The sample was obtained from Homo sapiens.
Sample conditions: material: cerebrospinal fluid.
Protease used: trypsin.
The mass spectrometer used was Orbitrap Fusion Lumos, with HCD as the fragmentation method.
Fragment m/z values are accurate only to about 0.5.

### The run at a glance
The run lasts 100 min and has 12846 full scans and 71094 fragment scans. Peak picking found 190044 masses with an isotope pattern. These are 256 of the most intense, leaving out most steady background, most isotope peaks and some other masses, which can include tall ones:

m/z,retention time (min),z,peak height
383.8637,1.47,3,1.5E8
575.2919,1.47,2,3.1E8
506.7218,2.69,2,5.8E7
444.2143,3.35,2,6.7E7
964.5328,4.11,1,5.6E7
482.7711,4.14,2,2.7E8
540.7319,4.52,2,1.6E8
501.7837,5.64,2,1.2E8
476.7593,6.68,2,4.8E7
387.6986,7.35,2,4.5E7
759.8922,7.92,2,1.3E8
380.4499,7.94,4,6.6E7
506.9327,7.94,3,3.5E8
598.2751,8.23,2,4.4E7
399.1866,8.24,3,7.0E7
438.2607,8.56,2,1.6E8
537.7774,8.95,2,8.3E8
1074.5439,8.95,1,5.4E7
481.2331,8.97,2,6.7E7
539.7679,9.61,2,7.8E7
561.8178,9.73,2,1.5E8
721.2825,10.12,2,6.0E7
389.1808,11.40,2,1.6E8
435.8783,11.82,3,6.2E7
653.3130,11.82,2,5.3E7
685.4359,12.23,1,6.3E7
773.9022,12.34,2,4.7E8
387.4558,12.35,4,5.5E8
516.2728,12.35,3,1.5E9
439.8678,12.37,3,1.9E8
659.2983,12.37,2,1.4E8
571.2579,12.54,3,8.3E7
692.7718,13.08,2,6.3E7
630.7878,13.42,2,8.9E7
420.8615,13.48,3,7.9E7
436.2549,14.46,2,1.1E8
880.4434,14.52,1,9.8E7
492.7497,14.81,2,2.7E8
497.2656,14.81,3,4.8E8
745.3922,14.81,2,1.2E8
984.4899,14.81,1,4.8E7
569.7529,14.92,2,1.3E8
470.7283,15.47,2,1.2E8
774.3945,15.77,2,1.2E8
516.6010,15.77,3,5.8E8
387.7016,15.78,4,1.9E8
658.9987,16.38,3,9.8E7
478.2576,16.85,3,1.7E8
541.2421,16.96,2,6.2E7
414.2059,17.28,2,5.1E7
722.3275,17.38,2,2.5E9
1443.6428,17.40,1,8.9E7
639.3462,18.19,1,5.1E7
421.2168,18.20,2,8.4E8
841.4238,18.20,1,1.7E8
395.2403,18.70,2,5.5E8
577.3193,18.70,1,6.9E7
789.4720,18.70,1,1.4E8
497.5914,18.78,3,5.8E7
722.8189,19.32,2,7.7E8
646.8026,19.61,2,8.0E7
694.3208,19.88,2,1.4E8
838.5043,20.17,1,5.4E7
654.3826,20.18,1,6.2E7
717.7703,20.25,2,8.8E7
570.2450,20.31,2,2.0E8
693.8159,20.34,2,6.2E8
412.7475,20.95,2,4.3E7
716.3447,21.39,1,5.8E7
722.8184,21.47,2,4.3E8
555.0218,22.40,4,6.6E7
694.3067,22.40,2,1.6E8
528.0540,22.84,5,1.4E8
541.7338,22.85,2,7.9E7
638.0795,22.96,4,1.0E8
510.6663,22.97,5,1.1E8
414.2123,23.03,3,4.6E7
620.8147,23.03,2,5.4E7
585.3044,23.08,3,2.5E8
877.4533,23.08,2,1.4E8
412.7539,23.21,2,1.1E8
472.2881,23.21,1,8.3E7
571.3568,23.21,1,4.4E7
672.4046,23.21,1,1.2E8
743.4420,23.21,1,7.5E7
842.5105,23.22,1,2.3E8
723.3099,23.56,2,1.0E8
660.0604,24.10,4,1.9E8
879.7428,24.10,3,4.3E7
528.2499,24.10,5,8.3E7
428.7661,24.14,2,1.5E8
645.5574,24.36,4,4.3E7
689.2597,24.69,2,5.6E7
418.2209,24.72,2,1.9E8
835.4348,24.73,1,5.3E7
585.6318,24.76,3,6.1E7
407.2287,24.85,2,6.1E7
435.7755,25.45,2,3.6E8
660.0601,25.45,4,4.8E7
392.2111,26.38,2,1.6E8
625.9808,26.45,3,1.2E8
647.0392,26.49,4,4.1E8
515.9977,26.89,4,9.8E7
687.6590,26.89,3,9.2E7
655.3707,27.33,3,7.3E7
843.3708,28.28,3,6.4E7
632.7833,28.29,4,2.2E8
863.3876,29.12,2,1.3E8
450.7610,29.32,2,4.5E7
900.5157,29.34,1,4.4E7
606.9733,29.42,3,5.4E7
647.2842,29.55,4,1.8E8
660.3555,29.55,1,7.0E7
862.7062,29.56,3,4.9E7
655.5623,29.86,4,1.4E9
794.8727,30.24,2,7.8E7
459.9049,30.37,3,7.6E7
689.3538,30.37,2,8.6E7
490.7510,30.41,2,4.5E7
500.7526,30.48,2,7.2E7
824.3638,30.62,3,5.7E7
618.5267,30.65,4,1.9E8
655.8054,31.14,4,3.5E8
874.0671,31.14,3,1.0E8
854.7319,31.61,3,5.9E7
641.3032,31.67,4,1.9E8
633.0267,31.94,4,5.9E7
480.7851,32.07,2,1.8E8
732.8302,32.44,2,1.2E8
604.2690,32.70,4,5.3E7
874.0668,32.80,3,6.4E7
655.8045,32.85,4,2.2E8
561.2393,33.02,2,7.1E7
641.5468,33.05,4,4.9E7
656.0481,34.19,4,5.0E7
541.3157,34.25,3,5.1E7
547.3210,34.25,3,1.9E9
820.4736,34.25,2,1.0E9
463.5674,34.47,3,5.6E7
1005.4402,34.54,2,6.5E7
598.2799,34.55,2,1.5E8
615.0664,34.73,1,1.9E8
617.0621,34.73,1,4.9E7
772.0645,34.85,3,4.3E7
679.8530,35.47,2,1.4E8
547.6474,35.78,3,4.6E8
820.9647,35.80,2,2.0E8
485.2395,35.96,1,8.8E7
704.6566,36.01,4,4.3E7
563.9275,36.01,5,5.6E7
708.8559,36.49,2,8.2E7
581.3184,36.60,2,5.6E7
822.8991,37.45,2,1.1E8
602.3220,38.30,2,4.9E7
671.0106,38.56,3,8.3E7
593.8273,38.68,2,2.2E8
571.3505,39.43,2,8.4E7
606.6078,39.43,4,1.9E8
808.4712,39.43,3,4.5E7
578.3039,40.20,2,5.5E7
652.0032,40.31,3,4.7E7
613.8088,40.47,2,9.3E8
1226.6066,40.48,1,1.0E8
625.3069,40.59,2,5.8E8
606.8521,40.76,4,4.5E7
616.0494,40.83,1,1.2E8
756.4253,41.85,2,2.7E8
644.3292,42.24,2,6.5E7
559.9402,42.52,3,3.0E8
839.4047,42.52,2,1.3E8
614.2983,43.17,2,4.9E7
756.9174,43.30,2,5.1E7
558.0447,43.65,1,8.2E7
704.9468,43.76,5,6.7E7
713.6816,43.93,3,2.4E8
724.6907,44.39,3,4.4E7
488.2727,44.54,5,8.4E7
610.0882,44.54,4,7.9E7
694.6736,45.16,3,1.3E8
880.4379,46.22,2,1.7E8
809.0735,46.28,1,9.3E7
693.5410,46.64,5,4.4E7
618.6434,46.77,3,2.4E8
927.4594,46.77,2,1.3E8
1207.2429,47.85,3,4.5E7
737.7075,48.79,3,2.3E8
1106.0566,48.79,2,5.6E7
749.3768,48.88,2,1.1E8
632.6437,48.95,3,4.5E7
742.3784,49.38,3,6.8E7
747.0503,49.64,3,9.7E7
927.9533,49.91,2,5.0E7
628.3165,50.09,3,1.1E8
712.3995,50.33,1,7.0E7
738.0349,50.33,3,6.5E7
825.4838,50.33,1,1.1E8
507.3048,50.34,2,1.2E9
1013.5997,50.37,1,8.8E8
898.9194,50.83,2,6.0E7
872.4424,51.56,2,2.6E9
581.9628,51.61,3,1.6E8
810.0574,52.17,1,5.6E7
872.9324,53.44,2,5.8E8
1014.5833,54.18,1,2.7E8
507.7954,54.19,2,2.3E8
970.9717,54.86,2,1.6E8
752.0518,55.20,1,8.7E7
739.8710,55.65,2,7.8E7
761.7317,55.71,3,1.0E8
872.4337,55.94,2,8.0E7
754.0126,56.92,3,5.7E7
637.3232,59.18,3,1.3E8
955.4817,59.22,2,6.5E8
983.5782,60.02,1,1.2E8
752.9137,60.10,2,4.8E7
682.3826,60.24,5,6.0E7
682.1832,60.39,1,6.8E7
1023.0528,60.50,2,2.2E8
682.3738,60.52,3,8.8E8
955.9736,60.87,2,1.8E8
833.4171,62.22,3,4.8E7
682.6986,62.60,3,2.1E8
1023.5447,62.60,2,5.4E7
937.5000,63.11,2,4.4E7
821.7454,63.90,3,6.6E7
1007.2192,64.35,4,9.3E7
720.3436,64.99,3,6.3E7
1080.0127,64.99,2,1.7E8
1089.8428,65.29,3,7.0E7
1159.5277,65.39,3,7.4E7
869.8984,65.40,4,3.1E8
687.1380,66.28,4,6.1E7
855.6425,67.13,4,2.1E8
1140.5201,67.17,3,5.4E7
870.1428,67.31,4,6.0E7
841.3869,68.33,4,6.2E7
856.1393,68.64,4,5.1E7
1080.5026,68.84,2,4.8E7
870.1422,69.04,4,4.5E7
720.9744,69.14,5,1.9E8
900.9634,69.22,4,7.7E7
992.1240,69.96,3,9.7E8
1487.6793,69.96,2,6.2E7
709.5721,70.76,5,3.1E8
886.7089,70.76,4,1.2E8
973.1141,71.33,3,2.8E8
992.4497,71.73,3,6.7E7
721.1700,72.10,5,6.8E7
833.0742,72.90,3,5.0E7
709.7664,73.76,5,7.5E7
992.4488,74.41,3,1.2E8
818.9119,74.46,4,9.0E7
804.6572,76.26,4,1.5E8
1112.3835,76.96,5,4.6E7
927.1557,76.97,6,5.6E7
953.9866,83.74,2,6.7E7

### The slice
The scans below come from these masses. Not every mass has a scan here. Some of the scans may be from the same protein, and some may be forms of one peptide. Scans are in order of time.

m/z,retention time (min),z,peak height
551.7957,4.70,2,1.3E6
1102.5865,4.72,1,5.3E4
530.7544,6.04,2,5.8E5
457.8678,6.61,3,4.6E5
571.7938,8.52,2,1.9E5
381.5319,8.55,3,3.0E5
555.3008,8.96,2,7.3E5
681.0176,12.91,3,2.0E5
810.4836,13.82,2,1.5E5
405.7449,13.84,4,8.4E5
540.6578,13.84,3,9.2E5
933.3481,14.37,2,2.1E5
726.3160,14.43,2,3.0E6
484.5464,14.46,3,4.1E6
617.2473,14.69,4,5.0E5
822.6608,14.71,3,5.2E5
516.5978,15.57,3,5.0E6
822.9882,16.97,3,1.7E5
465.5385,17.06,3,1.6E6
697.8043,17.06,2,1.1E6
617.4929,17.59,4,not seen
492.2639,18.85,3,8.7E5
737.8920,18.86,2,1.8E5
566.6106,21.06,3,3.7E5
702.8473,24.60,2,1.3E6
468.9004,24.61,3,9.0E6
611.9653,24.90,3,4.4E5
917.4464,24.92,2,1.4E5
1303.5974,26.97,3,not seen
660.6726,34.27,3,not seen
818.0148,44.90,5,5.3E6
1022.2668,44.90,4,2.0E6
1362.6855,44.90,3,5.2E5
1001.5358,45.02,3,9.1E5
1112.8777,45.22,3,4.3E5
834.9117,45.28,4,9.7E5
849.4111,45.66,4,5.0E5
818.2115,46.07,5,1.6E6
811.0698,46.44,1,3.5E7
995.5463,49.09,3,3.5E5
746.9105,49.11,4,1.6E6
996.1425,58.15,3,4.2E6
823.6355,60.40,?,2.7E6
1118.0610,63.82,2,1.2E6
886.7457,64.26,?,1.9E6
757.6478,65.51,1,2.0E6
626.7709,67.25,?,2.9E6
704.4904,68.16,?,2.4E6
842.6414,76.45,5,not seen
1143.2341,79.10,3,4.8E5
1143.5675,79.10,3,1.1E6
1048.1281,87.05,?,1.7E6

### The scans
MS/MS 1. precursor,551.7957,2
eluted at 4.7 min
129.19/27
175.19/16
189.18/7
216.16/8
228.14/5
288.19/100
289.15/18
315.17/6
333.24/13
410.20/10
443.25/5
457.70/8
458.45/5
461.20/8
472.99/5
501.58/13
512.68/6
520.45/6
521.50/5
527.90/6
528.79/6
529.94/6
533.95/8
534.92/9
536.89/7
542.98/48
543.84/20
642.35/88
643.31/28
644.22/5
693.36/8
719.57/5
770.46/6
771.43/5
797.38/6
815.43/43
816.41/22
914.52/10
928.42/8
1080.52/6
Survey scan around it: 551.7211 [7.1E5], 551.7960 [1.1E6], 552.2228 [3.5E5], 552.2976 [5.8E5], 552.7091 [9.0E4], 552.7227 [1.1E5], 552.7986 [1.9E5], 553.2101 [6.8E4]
Annotated peaks:
175.19,y1+
288.19,y2+
642.35,y6+
770.46,y7+
914.52,y9+
457.70,y9++
501.58,y10++
189.18,b2+
333.24,b4+
461.20,b5+
815.43,b9+
928.42,b10+
228.14,b3-H2O+
315.17,b4-H2O+
443.25,b5-H2O+
797.38,b9-H2O+
542.98,parent-H2O++
643.31,y6+ M+1
816.41,b9+ M+1
Proposed peptide: TSGSKPAADIR - high

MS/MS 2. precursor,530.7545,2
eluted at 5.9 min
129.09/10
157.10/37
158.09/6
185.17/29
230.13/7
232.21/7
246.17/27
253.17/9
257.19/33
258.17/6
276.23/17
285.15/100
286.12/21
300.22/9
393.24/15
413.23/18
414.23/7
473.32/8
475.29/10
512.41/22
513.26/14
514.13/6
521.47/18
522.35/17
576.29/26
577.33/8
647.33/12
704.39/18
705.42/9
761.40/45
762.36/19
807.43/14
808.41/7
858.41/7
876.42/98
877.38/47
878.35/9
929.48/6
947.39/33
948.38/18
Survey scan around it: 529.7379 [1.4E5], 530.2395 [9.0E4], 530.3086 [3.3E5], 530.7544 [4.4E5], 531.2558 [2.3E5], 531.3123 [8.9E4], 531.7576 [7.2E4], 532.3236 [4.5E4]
Annotated peaks:
232.21,y2+
475.29,y4+
576.29,y5+
647.33,y6+
704.39,y7+
761.40,y8+
876.42,y9+
947.39,y10+
185.17,b2+
300.22,b3+
414.23,b5+
929.48,y10-H2O+
157.10,a2+ or y1-H2O+
577.33,y5+ M+1
705.42,y7+ M+1
762.36,y8+ M+1
877.38,y9+ M+1
948.38,y10+ M+1
Proposed peptide: LADGGATNQ(+0.98)GR - medium or LADGGATN(+0.98)QGR - very low

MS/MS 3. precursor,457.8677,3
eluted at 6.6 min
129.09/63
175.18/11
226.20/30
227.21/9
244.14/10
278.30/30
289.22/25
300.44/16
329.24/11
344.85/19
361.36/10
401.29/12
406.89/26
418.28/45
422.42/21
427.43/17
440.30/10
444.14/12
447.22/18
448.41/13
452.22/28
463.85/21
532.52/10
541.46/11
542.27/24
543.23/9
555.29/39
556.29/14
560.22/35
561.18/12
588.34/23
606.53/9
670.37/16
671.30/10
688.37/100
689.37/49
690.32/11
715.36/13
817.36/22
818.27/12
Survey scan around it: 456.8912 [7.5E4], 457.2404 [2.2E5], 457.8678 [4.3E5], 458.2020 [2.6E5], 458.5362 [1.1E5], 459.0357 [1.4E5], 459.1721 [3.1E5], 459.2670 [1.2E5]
Annotated peaks:
175.18,y1+
289.22,y2+
418.28,y3+
555.29,y4+
278.30,y4++
715.36,y5+
406.89,y6++
606.53,y9++
447.22,b3+
560.22,b4+
329.24,b5++
817.36,b6+
452.22,parent-H2O+++
556.29,y4+ M+1
561.18,b4+ M+1
818.27,b6+ M+1
Proposed peptide: C(+57.02)ER(+0.98)LPC(+57.02)HENR - low

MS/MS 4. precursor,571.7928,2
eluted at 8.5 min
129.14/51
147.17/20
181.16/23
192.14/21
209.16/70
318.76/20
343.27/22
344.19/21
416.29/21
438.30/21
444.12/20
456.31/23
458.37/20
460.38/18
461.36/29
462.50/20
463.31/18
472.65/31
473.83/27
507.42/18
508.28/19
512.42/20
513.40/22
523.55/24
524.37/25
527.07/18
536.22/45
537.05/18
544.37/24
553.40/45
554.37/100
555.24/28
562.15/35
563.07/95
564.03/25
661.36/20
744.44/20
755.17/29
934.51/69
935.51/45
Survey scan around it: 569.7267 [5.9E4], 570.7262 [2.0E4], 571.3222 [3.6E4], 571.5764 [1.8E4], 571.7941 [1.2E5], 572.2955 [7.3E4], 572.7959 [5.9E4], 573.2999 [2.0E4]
Annotated peaks:
147.17,y1+
461.36,y3+
744.44,y6+
934.51,y8+
536.22,y9++
209.16,b2+
129.14,y1-H2O+
181.16,a2+
563.07,parent-H2O++
935.51,y8+ M+1
Proposed peptide: AHSCPSVWKK - high

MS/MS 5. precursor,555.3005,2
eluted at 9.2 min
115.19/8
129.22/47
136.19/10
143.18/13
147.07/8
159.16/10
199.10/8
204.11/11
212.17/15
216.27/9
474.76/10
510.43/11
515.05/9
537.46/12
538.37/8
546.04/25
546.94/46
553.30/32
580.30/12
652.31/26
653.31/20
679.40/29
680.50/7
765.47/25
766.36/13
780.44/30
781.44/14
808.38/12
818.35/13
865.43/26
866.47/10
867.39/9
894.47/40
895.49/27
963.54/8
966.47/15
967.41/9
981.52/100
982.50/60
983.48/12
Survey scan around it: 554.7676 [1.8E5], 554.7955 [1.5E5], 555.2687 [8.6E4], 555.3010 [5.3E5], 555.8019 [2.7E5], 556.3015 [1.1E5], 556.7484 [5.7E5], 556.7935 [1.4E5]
Annotated peaks:
553.30,y4+
652.31,y5+
765.47,y6+
894.47,y7+
981.52,y8+
216.27,b2+
963.54,y8-H2O+
199.10,b2-NH3+
136.19,Imm-Y
766.36,y6+ M+1
895.49,y7+ M+1
982.50,y8+ M+1
Proposed peptide: KSQ(+0.98)LVYQSR - fairly high or KSQLVYQ(+0.98)SR - very low

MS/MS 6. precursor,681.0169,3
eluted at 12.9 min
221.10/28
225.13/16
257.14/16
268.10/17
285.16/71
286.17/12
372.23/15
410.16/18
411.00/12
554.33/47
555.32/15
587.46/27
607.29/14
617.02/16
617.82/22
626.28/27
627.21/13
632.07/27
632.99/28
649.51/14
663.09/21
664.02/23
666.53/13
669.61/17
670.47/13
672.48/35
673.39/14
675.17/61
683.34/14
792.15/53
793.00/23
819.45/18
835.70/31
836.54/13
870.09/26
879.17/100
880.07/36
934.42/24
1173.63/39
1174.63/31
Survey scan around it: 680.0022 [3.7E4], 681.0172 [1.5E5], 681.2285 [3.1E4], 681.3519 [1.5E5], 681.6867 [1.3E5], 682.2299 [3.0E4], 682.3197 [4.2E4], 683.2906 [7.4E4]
Annotated peaks:
554.33,y6+
819.45,y8+
410.16,y8++
934.42,y9+
1173.63,y12+
587.46,y12++
792.15,y16++
835.70,y17++
879.17,y18++
632.07,y19+++
285.16,b2+
372.23,b3+
257.14,a2+
870.09,b17++ or y18-H2O++
675.17,parent-H2O+++
555.32,y6+ M+1
1174.63,y12+ M+1
Proposed peptide: FHSSPALQPAADHKPGPGAR - high

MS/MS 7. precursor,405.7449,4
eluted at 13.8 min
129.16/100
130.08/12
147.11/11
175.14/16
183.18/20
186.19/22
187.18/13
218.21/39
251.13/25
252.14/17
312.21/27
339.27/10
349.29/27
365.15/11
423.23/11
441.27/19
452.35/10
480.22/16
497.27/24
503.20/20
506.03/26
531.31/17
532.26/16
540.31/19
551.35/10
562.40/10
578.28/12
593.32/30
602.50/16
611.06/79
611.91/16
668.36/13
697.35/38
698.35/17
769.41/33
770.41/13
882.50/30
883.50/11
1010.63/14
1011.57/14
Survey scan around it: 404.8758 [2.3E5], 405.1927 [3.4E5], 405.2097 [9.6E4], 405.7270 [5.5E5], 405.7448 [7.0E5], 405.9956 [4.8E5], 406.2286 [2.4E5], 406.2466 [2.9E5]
Annotated peaks:
175.14,y1+
312.21,y2+
441.27,y3+
540.31,y4+
668.36,y5+
769.41,y6+
882.50,y7+
1010.63,y8+
506.03,y8++
562.40,y9++
611.06,y10++
503.20,y13+++
423.23,y3-H2O+
480.22,b5-NH3+
593.32,b6-NH3+
770.41,y6+ M+1
883.50,y7+ M+1
Proposed peptide: ITGKPIKLTQVEHR - high

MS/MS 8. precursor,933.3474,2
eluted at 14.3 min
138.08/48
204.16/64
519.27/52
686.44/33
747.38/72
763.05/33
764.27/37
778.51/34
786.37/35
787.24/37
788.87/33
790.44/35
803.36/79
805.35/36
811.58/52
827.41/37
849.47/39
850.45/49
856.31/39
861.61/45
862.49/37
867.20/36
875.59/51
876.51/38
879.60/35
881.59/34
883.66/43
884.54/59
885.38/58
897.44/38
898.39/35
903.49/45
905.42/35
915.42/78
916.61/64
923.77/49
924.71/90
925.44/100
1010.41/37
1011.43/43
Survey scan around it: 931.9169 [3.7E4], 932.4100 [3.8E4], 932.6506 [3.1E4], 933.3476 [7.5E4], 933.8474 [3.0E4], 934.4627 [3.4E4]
Annotated peaks:
519.27,y4+
850.45,y7+
1010.41,y8+
811.58,y13++
856.31,b7+
924.71,parent-H2O++
Proposed peptide: N(+0.98)EENAC(+57.02)HC(+57.02)SEDC(+57.02)LAR - low or NEEN(+0.98)AC(+57.02)HC(+57.02)SEDC(+57.02)LAR - low

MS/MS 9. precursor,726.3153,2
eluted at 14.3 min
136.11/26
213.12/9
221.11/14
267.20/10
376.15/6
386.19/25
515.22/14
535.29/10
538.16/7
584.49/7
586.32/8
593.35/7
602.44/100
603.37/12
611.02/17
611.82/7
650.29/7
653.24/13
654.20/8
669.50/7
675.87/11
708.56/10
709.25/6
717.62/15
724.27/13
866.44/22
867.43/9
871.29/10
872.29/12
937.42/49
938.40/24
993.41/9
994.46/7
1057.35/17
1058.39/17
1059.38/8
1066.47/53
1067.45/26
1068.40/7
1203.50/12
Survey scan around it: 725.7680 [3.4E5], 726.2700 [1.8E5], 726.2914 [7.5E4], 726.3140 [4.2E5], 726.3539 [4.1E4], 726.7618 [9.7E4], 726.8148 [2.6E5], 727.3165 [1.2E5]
Annotated peaks:
535.29,y4+
650.29,y5+
866.44,y7+
937.42,y8+
1066.47,y9+
1203.50,y10+
602.44,y10++
675.87,y11++
386.19,b3+
515.22,b4+
586.32,b5+
593.35,y10-H2O++
221.11,a2+
717.62,parent-H2O++
867.43,y7+ M+1
938.40,y8+ M+1
1067.45,y9+ M+1
Proposed peptide: TFHEASEDC(+57.02)ISR - high

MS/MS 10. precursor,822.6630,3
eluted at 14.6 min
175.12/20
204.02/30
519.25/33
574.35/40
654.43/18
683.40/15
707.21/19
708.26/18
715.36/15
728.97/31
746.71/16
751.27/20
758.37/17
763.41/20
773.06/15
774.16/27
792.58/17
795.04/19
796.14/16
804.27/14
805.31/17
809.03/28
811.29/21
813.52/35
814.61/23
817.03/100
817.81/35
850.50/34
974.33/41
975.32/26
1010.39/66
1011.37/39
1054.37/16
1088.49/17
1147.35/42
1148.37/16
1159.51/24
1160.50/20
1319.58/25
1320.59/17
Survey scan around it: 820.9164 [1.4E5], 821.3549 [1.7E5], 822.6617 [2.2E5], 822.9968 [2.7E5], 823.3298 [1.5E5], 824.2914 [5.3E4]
Annotated peaks:
175.12,y1+
519.25,y4+
763.41,y6+
850.50,y7+
1010.39,y8+
1147.35,y9+
654.43,y10++
746.71,y12++
811.29,y13++
1088.49,b9+
1159.51,b10+
1319.58,b11+
728.97,b12++
809.03,b13++
1054.37,b17++
574.35,y9++ or a5+
974.33,b8+ or b16++
817.03,parent-H2O+++
1011.37,y8+ M+1
1148.37,y9+ M+1
1160.50,b10+ M+1
1320.59,b11+ M+1
Proposed peptide: C(+57.02)GEVRNEENAC(+57.02)HC(+57.02)SEDC(+57.02)LAR - high

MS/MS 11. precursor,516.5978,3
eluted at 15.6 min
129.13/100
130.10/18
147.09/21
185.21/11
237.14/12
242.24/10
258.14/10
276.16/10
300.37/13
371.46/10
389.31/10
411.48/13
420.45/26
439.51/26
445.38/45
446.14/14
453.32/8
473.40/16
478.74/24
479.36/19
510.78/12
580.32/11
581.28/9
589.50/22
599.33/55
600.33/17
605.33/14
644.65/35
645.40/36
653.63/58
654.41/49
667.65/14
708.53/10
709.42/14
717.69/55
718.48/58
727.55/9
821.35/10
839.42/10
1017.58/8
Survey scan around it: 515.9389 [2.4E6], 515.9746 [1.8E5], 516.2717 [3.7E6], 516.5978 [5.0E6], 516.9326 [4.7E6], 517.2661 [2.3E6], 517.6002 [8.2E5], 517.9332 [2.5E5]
Annotated peaks: no assignments
Proposed peptide: none found

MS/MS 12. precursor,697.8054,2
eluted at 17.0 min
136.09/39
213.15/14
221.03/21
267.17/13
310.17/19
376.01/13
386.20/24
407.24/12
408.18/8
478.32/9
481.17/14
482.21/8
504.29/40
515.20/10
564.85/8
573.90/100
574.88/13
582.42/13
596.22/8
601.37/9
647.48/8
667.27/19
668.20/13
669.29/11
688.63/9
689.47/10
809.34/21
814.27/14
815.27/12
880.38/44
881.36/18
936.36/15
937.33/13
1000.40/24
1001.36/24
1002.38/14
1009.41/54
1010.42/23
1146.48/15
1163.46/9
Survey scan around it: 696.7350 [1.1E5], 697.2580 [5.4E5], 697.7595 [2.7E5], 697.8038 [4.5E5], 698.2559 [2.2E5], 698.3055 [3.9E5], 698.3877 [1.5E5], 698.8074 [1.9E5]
Compared with scan 9, this peptide measures about 57.02 Da lighter. Recurring here: that scan's b3+ and b4+. Moved by the same mass: that scan's y4+ to 478.32, y7+ to 809.34, y8+ to 880.38, y9+ to 1009.41, y10+ to 1146.48.
Annotated peaks:
478.32,y4+
809.34,y7+
880.38,y8+
1009.41,y9+
1146.48,y10+
573.90,y10++
647.48,y11++
386.20,b3+
515.20,b4+
564.85,y10-H2O++
221.03,a2+
688.63,parent-H2O++
881.36,y8+ M+1
1010.42,y9+ M+1
Proposed peptide: TFHEASEDCISR - high

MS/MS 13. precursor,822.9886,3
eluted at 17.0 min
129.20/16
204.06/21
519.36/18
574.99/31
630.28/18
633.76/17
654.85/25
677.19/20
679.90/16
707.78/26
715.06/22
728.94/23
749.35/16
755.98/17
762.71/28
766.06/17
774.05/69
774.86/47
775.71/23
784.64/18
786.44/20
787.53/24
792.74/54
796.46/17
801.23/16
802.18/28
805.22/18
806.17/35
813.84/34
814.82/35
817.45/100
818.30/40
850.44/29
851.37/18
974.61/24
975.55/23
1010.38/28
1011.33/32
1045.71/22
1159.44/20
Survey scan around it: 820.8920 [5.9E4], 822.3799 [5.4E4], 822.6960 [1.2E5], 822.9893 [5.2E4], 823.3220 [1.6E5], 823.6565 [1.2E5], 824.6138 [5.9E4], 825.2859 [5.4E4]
Annotated peaks: no assignments
Proposed peptide: no reliable match

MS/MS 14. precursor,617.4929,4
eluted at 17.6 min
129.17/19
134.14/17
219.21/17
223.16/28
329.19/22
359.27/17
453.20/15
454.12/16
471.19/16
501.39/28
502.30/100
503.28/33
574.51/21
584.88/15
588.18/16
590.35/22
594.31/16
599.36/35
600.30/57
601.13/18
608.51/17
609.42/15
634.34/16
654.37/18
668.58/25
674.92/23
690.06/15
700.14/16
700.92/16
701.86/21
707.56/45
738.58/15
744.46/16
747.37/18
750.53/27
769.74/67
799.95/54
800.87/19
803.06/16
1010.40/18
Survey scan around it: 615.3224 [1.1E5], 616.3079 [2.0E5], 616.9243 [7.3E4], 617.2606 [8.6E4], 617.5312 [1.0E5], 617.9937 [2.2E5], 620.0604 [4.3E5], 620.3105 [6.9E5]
Annotated peaks:
359.27,y3+
634.34,y5+
1010.40,y8+
574.51,y9++
654.37,y10++
690.06,y11++
747.37,y12++
584.88,y14+++
674.92,y16+++
707.56,y17+++
769.74,y19+++
502.30,y4-NH3+
329.19,b3-H2O+
503.28,y4-NH3+ M+1
Proposed peptide: C(+57.02)GEVRNEEN(+0.98)AC(+57.02)HC(+57.02)SEDC(+57.02)LAR - low or C(+57.02)GEVR(+0.98)NEENAC(+57.02)HC(+57.02)SEDC(+57.02)LAR - very low or C(+57.02)GEVRN(+0.98)EENAC(+57.02)HC(+57.02)SEDC(+57.02)LAR - very low

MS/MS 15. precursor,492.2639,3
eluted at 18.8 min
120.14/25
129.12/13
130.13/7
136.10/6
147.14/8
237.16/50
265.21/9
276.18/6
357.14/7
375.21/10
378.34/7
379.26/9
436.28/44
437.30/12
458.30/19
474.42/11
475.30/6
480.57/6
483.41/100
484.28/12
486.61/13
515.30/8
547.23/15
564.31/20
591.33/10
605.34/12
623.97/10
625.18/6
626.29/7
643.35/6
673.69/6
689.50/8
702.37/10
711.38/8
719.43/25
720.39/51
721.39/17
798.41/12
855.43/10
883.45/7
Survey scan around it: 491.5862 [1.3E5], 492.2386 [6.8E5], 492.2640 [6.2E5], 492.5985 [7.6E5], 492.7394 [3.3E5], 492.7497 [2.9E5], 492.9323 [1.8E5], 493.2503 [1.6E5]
Annotated peaks:
147.14,y1+
378.34,y3+
515.30,y4+
643.35,y5+
458.30,b4+
605.34,b5+
719.43,b6+
626.29,y5-NH3+
129.12,a1+ or y1-H2O+
486.61,parent-H2O+++
120.14,Imm-F
Proposed peptide: RLGMFNIQHCKK - high

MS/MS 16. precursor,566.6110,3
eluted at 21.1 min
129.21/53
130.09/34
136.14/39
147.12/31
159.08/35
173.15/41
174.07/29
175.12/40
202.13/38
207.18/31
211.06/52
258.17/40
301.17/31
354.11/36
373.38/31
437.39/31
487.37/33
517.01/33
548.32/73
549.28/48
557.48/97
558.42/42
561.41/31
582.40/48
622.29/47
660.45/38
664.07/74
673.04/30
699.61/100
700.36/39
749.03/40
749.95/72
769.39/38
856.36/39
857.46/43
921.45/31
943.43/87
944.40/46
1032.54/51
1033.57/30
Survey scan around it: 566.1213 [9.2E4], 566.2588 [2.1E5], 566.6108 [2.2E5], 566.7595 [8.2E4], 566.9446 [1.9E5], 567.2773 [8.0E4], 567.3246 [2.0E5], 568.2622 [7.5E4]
Annotated peaks:
147.12,y1+
660.45,y6+
1032.54,y9+
517.01,y9++
582.40,y10++
664.07,y11++
699.61,y12++
749.03,y13++
202.13,b2+
301.17,b3+
136.14,Imm-Y
1033.57,y9+ M+1
Proposed peptide: NSVAYMDQQ(+0.98)TGNLKK - low or NSVAYMDQ(+0.98)QTGNLKK - low

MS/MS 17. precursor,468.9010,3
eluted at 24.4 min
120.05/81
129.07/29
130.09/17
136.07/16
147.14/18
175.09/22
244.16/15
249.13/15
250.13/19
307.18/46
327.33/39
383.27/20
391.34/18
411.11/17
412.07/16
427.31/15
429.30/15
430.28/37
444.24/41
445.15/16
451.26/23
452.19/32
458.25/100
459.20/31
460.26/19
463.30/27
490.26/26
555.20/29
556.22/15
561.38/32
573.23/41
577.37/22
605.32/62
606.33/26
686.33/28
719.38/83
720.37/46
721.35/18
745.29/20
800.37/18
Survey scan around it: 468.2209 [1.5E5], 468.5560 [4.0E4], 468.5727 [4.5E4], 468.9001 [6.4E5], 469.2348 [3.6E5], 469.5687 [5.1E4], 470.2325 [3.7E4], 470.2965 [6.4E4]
Annotated peaks:
175.09,y1+
391.34,y3+
490.26,y4+
561.38,y5+
573.23,b5+
745.29,b7+
458.25,b4+ or b9++
555.20,b5-H2O+ or b11-H2O++
Proposed peptide: VDRSDDGVAVICR - high

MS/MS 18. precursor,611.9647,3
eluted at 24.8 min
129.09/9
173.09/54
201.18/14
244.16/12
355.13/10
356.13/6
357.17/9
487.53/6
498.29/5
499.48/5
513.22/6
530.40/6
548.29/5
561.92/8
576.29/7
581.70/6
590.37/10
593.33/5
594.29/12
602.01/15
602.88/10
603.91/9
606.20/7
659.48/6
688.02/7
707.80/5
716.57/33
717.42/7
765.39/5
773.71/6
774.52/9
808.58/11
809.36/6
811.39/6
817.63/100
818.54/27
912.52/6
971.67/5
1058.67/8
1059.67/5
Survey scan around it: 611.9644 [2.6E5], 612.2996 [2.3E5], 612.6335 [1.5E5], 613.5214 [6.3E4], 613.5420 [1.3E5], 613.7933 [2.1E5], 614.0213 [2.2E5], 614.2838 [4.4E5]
Annotated peaks:
244.16,y2+
357.17,y3+
513.22,y4+
971.67,y8+
1058.67,y9+
602.01,y11++
659.48,y12++
688.02,y13++
716.57,y14++
817.63,y16++
201.18,b2+
129.09,y1-H2O+
808.58,y16-H2O++
173.09,a2+
606.20,parent-H2O+++
1059.67,y9+ M+1
Proposed peptide: TVSDGGDGSSSEEIRIPK - high

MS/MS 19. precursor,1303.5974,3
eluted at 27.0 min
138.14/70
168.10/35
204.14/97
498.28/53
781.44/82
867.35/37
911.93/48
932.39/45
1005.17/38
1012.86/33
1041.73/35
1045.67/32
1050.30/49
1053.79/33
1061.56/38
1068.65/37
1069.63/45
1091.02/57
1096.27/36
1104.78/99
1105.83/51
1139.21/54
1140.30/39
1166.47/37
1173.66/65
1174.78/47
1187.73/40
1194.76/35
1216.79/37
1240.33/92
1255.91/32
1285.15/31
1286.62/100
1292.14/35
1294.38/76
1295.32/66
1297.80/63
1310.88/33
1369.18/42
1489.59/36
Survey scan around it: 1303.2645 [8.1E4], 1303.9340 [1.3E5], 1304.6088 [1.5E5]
Annotated peaks: no assignments
Proposed peptide: unidentified

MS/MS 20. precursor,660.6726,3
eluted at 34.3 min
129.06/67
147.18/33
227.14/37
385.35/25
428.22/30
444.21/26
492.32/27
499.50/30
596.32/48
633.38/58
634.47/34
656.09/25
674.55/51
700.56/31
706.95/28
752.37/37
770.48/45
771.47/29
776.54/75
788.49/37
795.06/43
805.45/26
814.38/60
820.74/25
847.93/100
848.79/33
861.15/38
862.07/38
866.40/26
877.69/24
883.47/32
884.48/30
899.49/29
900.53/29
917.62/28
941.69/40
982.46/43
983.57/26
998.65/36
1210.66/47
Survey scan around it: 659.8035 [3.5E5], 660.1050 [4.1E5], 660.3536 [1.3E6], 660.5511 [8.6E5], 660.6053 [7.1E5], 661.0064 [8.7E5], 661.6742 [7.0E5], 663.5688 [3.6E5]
Annotated peaks:
147.18,y1+
633.38,y5+
770.48,y6+
899.49,y7+
998.65,y8+
877.69,y15++
227.14,b2+
752.37,b7+
883.47,b8+
982.46,b9+
1210.66,b11+
674.55,b12++
861.15,b15++
917.62,b16++
129.06,y1-H2O+
866.40,b8-NH3+
983.57,b9+ M+1
Proposed peptide: PEARPNSMVVEHPEFLK - high

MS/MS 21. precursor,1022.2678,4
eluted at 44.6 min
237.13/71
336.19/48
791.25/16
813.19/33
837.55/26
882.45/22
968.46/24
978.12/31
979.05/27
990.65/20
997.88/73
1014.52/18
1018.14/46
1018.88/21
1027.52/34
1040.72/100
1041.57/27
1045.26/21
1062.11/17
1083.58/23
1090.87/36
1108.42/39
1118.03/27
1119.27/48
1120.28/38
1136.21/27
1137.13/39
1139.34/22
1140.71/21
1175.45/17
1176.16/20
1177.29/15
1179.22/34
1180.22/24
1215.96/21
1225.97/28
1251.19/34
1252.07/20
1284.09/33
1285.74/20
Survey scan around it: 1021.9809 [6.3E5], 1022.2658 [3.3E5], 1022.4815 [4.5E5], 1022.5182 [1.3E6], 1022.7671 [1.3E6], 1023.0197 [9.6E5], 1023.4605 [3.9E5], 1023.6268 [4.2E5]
Annotated peaks:
978.12,y19++
1090.87,y21++
1119.27,y22++
1175.45,y23++
1083.58,y31+++
1136.21,y33+++
1179.22,y34+++
1251.19,y36+++
1284.09,y37+++
237.13,b2+
336.19,b3+
968.46,b9+
837.55,y16++ or b24+++
1018.14,parent-H2O++++
Proposed peptide: VHVSEEGTEPEAMLQVLGPKPALPAGTEDTAKEDAANRK - fairly high

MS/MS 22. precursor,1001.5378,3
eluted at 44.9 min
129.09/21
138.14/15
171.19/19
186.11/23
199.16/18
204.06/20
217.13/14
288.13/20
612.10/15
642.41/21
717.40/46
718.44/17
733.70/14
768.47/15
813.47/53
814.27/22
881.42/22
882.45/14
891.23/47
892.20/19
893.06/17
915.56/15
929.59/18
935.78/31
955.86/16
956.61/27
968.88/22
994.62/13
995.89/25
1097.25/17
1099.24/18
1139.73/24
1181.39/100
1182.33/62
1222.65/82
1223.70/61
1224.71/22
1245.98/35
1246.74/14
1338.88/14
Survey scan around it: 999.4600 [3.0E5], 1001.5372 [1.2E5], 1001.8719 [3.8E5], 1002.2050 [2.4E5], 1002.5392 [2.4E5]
Annotated peaks:
768.47,y7+
881.42,y8+
994.62,y9+
1222.65,y11+
612.10,y11++
1097.25,y20++
1181.39,y22++
1245.98,y23++
935.78,y26+++
968.88,y27+++
199.16,b2+
642.41,b6+
891.23,b17++
171.19,a2+
929.59,b9-H2O+ or y26-H2O+++
882.45,y8+ M+1
1223.70,y11+ M+1
Proposed peptide: VVQ(+0.98)GKEPAHLMSLFGGKPMIIYKGGTSR - medium

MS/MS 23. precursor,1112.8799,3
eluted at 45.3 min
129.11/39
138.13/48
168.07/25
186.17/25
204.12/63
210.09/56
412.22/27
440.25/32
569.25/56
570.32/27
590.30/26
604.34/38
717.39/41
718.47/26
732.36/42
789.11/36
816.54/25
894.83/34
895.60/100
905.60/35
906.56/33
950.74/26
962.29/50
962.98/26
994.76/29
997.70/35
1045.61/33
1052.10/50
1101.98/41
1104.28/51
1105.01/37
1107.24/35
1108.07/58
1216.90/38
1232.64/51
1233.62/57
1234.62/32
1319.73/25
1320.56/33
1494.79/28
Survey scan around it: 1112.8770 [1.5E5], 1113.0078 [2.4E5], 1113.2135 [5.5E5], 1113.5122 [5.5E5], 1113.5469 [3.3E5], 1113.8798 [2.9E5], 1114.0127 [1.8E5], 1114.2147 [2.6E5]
Annotated peaks:
204.12,y2+
604.34,y7+
717.39,y8+
816.54,y9+
1233.62,y13+
789.11,y17++
894.83,y19++
994.76,y21++
1101.98,y23++
1216.90,y25++
590.30,b5+
905.60,b7+
129.11,y1-H2O+
186.17,y2-H2O+
950.74,y20-NH3++
1108.07,b20-H2O++
1107.24,parent-H2O+++
1234.62,y13+ M+1
Proposed peptide: IAYKNWETEITAQPDGGKTENCAVLSGAANGK - fairly high

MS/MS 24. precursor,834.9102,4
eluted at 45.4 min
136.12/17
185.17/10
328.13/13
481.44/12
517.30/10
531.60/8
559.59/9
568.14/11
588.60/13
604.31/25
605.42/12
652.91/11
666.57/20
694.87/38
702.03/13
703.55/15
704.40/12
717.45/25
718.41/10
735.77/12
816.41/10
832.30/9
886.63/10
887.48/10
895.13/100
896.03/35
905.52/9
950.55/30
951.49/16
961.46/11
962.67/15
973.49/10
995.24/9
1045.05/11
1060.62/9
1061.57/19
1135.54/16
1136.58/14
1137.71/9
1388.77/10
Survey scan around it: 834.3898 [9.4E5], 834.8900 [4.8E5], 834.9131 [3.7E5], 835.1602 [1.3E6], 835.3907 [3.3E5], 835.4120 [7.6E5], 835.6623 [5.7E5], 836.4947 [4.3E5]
The same neutral mass as scan 23, at another charge and at about the same time. The peaks in common include that scan's b7+, y7+, y8+, y9+ and y19++.
Annotated peaks:
517.30,y6+
604.31,y7+
717.45,y8+
816.41,y9+
887.48,y10+
895.13,y19++
1045.05,y22++
185.17,b2+
905.52,b7+
1135.54,b9+
568.14,b9++
973.49,y11-NH3+
702.03,b19+++ or b12-H2O++
136.12,Imm-Y
605.42,y7+ M+1
718.41,y8+ M+1
1136.58,b9+ M+1
Proposed peptide: IAYKNWETEITAQPDGGKTENCAVLSGAANGK - fairly high

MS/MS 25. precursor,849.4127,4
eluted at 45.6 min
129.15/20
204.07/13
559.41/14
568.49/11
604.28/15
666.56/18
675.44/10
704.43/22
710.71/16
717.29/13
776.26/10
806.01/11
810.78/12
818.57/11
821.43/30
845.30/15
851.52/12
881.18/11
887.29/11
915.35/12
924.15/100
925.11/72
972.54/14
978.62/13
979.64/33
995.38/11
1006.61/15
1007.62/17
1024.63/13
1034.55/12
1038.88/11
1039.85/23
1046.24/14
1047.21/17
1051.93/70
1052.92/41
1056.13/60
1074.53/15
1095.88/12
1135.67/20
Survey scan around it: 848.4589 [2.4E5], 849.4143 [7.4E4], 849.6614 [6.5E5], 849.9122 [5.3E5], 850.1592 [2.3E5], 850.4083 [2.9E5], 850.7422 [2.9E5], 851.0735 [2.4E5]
Compared with scan 23, this peptide measures about 58.00 Da heavier. Recurring here: that scan's y2+, y7+ and y8+. Moved by the same mass, divided by the ion's charge: that scan's y19++ to 924.15.
Annotated peaks:
204.07,y2+
604.28,y7+
717.29,y8+
924.15,y19++
776.26,b6+
1006.61,b8+
1135.67,b9+
568.49,b9++
675.44,b11++
881.18,b15++
129.15,y1-H2O+
887.29,y10+ or b7-H2O+
Proposed peptide: IAYKNWETEITAQPDGGKTEN(+0.98)C(+57.02)AVLSGAANGK - medium or IAYKNWETEITAQ(+0.98)PDGGKTENC(+57.02)AVLSGAANGK - very low

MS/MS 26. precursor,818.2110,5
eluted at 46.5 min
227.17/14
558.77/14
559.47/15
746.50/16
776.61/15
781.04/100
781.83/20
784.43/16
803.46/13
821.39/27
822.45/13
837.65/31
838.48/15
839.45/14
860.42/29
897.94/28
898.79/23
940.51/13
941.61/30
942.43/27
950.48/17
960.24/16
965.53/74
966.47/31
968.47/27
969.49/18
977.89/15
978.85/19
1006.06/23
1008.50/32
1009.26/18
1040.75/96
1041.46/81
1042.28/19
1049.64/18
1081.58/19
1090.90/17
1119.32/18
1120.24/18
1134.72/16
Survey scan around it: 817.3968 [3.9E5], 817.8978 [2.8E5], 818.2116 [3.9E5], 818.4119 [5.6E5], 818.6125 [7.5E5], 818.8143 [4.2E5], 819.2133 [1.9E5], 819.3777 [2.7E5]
Annotated peaks:
559.47,y5+
803.46,y7+
837.65,y16++
977.89,y19++
1090.90,y21++
1119.32,y22++
784.43,y23+++
897.94,y26+++
941.61,y27+++
965.53,y28+++
1008.50,y29+++
1040.75,y30+++
968.47,b9+
1081.58,y21-H2O++
821.39,b8-H2O+
950.48,b9-H2O+
940.51,a9+
746.50,y22+++ or b14-H2O++
860.42,y25+++ or b16-H2O++
822.45,b8-H2O+ M+1
969.49,b9+ M+1
Proposed peptide: VHVSEEGTEPEAMLQ(+0.98)VLGPKPALPAGTEDTAKEDAANRK - low or VHVSEEGTEPEAMLQVLGPKPALPAGTEDTAKEDAANRK as its M+1 isotope - very low

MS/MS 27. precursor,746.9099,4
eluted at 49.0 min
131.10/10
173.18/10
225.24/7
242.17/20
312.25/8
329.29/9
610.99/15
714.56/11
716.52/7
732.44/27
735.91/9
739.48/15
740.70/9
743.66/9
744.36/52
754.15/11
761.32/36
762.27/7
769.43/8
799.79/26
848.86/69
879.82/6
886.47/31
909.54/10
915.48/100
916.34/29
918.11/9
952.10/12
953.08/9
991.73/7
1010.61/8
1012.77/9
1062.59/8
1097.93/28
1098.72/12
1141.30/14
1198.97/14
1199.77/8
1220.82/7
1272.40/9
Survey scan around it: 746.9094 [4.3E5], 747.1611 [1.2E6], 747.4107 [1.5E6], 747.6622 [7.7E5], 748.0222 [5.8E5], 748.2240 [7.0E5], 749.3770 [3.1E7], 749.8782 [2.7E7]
Against scan 7, this peptide measures about 1364.66 Da heavier. The peaks in common include scan 7's y2+, y6+, y8+ and y10++.
Annotated peaks:
312.25,y2+
769.43,y6+
1010.61,y8+
1220.82,y10+
610.99,y10++
754.15,y13++
918.11,y16++
991.73,y17++
1097.93,y19++
732.44,y19+++
1141.30,y20++
761.32,y20+++
1198.97,y21++
799.79,y21+++
1272.40,y22++
886.47,y23+++
915.48,y24+++
242.17,b2+
329.29,b3+
225.24,b2-NH3+
848.86,b23+++ or y22+++
Proposed peptide: LQSLFDSPDFSKITGKPIKLTQVEHR - high

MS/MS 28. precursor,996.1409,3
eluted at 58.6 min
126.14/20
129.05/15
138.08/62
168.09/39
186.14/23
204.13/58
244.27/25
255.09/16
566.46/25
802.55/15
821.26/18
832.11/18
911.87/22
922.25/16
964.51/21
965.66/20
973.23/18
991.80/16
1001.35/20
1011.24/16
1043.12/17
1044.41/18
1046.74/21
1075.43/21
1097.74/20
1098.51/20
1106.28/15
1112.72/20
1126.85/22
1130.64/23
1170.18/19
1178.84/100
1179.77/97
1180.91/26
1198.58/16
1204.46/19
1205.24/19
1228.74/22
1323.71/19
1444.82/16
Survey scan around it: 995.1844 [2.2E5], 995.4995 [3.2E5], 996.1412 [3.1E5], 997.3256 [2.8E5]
Annotated peaks:
1444.82,y13+
1044.41,y19++
1130.64,y21++
1178.84,y22++
1228.74,y23++
129.05,y1-H2O+
1170.18,y22-H2O++
1001.35,y18++ or b21++
Proposed peptide: MGPSSAVPGDSMQLAITGGN(+0.98)EEGFFTTRK - very low or MGPSSAVPGDSMQLAITGGNEEGFFTTRK as its M+1 isotope - very low

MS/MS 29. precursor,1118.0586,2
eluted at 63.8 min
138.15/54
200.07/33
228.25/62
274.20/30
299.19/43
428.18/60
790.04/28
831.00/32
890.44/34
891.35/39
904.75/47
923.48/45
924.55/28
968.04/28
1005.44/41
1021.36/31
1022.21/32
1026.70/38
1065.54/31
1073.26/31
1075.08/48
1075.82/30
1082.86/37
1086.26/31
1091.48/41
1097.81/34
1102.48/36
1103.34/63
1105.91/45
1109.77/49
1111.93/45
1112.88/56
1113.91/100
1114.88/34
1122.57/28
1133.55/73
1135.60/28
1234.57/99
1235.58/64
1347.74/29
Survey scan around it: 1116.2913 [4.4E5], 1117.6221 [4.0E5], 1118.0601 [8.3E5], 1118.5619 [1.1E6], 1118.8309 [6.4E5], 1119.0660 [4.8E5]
Annotated peaks:
274.20,y2+
890.44,y8+
1005.44,y9+
1133.55,y11+
1234.57,y12+
1347.74,y13+
831.00,y16++
904.75,y17++
299.19,b3+
428.18,b4+
1102.48,b10+
200.07,a2+
1235.58,y12+ M+1
Proposed peptide: NLAQ(+0.98)FPDTITGADTSSLVEVR - high

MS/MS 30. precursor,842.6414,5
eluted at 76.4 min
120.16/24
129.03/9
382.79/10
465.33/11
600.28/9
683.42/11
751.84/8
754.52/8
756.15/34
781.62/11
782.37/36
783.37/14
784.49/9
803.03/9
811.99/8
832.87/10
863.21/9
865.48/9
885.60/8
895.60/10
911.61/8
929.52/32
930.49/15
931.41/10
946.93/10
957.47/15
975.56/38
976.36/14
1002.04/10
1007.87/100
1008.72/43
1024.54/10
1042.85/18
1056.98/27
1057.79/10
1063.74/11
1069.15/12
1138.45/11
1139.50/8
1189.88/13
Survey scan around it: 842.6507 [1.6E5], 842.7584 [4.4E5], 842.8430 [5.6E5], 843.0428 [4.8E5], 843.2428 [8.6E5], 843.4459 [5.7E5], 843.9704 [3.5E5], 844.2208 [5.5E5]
Annotated peaks:
600.28,y5+
1024.54,y8+
1138.45,y9+
1063.74,y19++
975.56,y26+++
1007.87,y27+++
683.42,b7+
782.37,b8+
929.52,b9+
465.33,b9++
1189.88,b11+
911.61,b9-H2O+
754.52,a8+
129.03,a1+ or y1-H2O+
1042.85,b19++ or b10+
120.16,Imm-F
783.37,b8+ M+1
930.49,b9+ M+1
1139.50,y9+ M+1
Proposed peptide: RTVAAPSVFIFPPSDEQLKSGTASVVC(+57.02)LLNNFYPREAK - fairly high

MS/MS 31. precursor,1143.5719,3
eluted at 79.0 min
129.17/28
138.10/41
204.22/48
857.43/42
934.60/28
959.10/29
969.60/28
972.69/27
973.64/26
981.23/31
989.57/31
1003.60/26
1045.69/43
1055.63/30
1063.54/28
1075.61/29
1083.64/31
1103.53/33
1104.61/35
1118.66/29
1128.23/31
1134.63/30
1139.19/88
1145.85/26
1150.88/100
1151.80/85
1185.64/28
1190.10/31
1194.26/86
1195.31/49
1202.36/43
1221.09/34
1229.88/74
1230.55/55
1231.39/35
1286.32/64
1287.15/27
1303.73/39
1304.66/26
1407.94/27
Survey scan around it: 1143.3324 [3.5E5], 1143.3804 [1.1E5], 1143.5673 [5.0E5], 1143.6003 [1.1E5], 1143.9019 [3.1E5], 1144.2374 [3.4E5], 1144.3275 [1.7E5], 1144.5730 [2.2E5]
Annotated peaks:
1103.53,y9+
1303.73,y11+
981.23,y17++
1045.69,y18++
1150.88,y20++
1194.26,y21++
1229.88,y22++
1407.94,y25++
857.43,y7+ or b8+
972.69,y8+ or y17-NH3++
1286.32,y23++ or b24++
1304.66,y11+ M+1
Proposed peptide: SVQGELGWIASPLEGGWEEVSIMDEKNTPIR as its M+1 isotope - fairly high

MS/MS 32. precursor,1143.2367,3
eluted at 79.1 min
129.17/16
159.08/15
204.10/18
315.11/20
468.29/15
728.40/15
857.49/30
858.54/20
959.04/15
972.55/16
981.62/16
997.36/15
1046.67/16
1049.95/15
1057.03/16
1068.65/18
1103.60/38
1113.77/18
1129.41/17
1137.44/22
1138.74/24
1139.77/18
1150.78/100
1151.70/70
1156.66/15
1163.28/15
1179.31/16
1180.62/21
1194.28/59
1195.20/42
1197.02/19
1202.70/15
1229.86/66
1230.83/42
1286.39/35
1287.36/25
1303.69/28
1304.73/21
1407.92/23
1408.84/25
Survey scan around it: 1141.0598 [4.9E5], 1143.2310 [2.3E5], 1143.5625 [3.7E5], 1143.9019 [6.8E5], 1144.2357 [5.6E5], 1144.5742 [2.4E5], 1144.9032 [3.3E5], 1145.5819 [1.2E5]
Annotated peaks:
728.40,y6+
857.49,y7+
972.55,y8+
1103.60,y9+
1303.69,y11+
1150.78,y20++
1194.28,y21++
1229.86,y22++
1407.92,y25++
315.11,b3+
1163.28,b22++
468.29,y4-H2O+
1286.39,y23++ or b24++
1137.44,parent-H2O+++
159.08,Imm-W
858.54,y7+ M+1
1304.73,y11+ M+1
Proposed peptide: SVQGELGWIASPLEGGWEEVSIMDEKNTPIR - fairly high

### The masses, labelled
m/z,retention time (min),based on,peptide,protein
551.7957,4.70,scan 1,TSGSKPAADIR,CADM2
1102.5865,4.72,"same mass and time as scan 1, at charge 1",TSGSKPAADIR,CADM2
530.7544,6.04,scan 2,LADGGATNQ(+0.98)GR (site uncertain),LGALS3BP
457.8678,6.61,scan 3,C(+57.02)ER(+0.98)LPC(+57.02)HENR (only a guess),"FBLN1, if the peptide is right"
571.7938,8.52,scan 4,AHSCPSVWKK,PROS1
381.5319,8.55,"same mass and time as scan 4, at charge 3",AHSCPSVWKK,PROS1
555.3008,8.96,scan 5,KSQ(+0.98)LVYQSR (site uncertain),LGALS3BP
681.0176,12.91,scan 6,FHSSPALQPAADHKPGPGAR,MAN1A1
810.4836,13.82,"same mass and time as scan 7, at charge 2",ITGKPIKLTQVEHR,SERPINF1
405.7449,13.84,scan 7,ITGKPIKLTQVEHR,SERPINF1
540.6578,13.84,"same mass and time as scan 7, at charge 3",ITGKPIKLTQVEHR,SERPINF1
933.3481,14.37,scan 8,N(+0.98)EENAC(+57.02)HC(+57.02)SEDC(+57.02)LAR (site uncertain),ENPP2
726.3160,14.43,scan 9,TFHEASEDC(+57.02)ISR,CLEC3B
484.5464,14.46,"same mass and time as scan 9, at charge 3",TFHEASEDC(+57.02)ISR,CLEC3B
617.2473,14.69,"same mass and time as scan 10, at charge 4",C(+57.02)GEVRNEENAC(+57.02)HC(+57.02)SEDC(+57.02)LAR,ENPP2
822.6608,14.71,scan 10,C(+57.02)GEVRNEENAC(+57.02)HC(+57.02)SEDC(+57.02)LAR,ENPP2
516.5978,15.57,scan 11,unknown,-
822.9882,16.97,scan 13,unknown,-
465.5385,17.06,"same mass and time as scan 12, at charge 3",TFHEASEDCISR,CLEC3B
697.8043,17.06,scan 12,TFHEASEDCISR,CLEC3B
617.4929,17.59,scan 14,C(+57.02)GEVRNEEN(+0.98)AC(+57.02)HC(+57.02)SEDC(+57.02)LAR (site uncertain),ENPP2
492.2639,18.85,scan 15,RLGMFNIQHCKK,SERPINA1
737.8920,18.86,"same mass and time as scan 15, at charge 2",RLGMFNIQHCKK,SERPINA1
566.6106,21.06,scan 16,NSVAYMDQQ(+0.98)TGNLKK (site uncertain),COL1A1
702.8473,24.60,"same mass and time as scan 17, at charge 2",VDRSDDGVAVICR,CADM2
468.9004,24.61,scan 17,VDRSDDGVAVICR,CADM2
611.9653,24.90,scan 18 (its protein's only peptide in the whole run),TVSDGGDGSSSEEIRIPK,CNTN6 (rests on one peptide)
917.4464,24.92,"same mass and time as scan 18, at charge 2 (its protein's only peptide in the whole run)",TVSDGGDGSSSEEIRIPK,CNTN6 (rests on one peptide)
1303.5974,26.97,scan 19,unknown,-
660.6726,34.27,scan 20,PEARPNSMVVEHPEFLK,GSN
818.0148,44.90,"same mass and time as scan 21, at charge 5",VHVSEEGTEPEAMLQVLGPKPALPAGTEDTAKEDAANRK,GSN
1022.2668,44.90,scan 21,VHVSEEGTEPEAMLQVLGPKPALPAGTEDTAKEDAANRK,GSN
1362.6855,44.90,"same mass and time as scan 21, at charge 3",VHVSEEGTEPEAMLQVLGPKPALPAGTEDTAKEDAANRK,GSN
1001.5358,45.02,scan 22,VVQ(+0.98)GKEPAHLMSLFGGKPMIIYKGGTSR (uncertain),"GSN, if the peptide is right"
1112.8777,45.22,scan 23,IAYKNWETEITAQPDGGKTENCAVLSGAANGK,CLEC3B
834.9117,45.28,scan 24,IAYKNWETEITAQPDGGKTENCAVLSGAANGK,CLEC3B
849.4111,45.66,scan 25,IAYKNWETEITAQPDGGKTEN(+0.98)C(+57.02)AVLSGAANGK (uncertain),"CLEC3B, if the peptide is right"
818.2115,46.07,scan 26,VHVSEEGTEPEAMLQ(+0.98)VLGPKPALPAGTEDTAKEDAANRK (only a guess),"GSN, if the peptide is right"
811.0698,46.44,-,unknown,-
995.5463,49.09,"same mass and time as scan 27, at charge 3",LQSLFDSPDFSKITGKPIKLTQVEHR,SERPINF1
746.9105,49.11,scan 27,LQSLFDSPDFSKITGKPIKLTQVEHR,SERPINF1
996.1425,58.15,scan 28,MGPSSAVPGDSMQLAITGGN(+0.98)EEGFFTTRK (only a guess),"FBLN1, if the peptide is right"
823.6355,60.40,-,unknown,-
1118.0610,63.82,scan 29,NLAQ(+0.98)FPDTITGADTSSLVEVR,EPHA4
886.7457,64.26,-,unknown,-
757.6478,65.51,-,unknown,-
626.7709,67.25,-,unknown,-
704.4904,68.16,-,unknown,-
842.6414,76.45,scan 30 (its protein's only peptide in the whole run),RTVAAPSVFIFPPSDEQLKSGTASVVC(+57.02)LLNNFYPREAK,IGKC (rests on one peptide)
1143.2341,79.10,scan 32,SVQGELGWIASPLEGGWEEVSIMDEKNTPIR,EPHA4
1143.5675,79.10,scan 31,SVQGELGWIASPLEGGWEEVSIMDEKNTPIR as its M+1 isotope,EPHA4
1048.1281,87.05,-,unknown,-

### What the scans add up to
- Scans 1 and 17: 2 peptides of Cell adhesion molecule 2 (CADM2, Q8N3J6). These scans cover residues 148-158 and 192-204 of its 435 residues.
- Scans 2 and 5: 2 peptides of Galectin-3-binding protein (LGALS3BP, Q08380). These scans cover residues 26-36 and 427-435 of its 585 residues.
- Scans 7 and 27: 2 peptides of Pigment epithelium-derived factor (SERPINF1, P36955). These scans cover residues 334-359 of its 418 residues.
- Scans 8, 10 and 14: 2 peptides of Autotaxin (ENPP2, Q13822). These scans cover residues 108-127 of its 863 residues.
- Scans 9, 12, 23 and 24: 2 peptides of Tetranectin (CLEC3B, P05452). These scans cover residues 90-101 and 152-183 of its 202 residues. Scan 25 may belong here too.
- Scans 20 and 21: 2 peptides of Gelsolin (GSN, P06396). These scans cover residues 45-61 and 258-296 of its 782 residues. Scans 22 and 26 may belong here too.
- Scans 29, 31 and 32: 2 peptides of Ephrin type-A receptor 4 (EPHA4, P54764). These scans cover residues 38-68 and 210-230 of its 986 residues.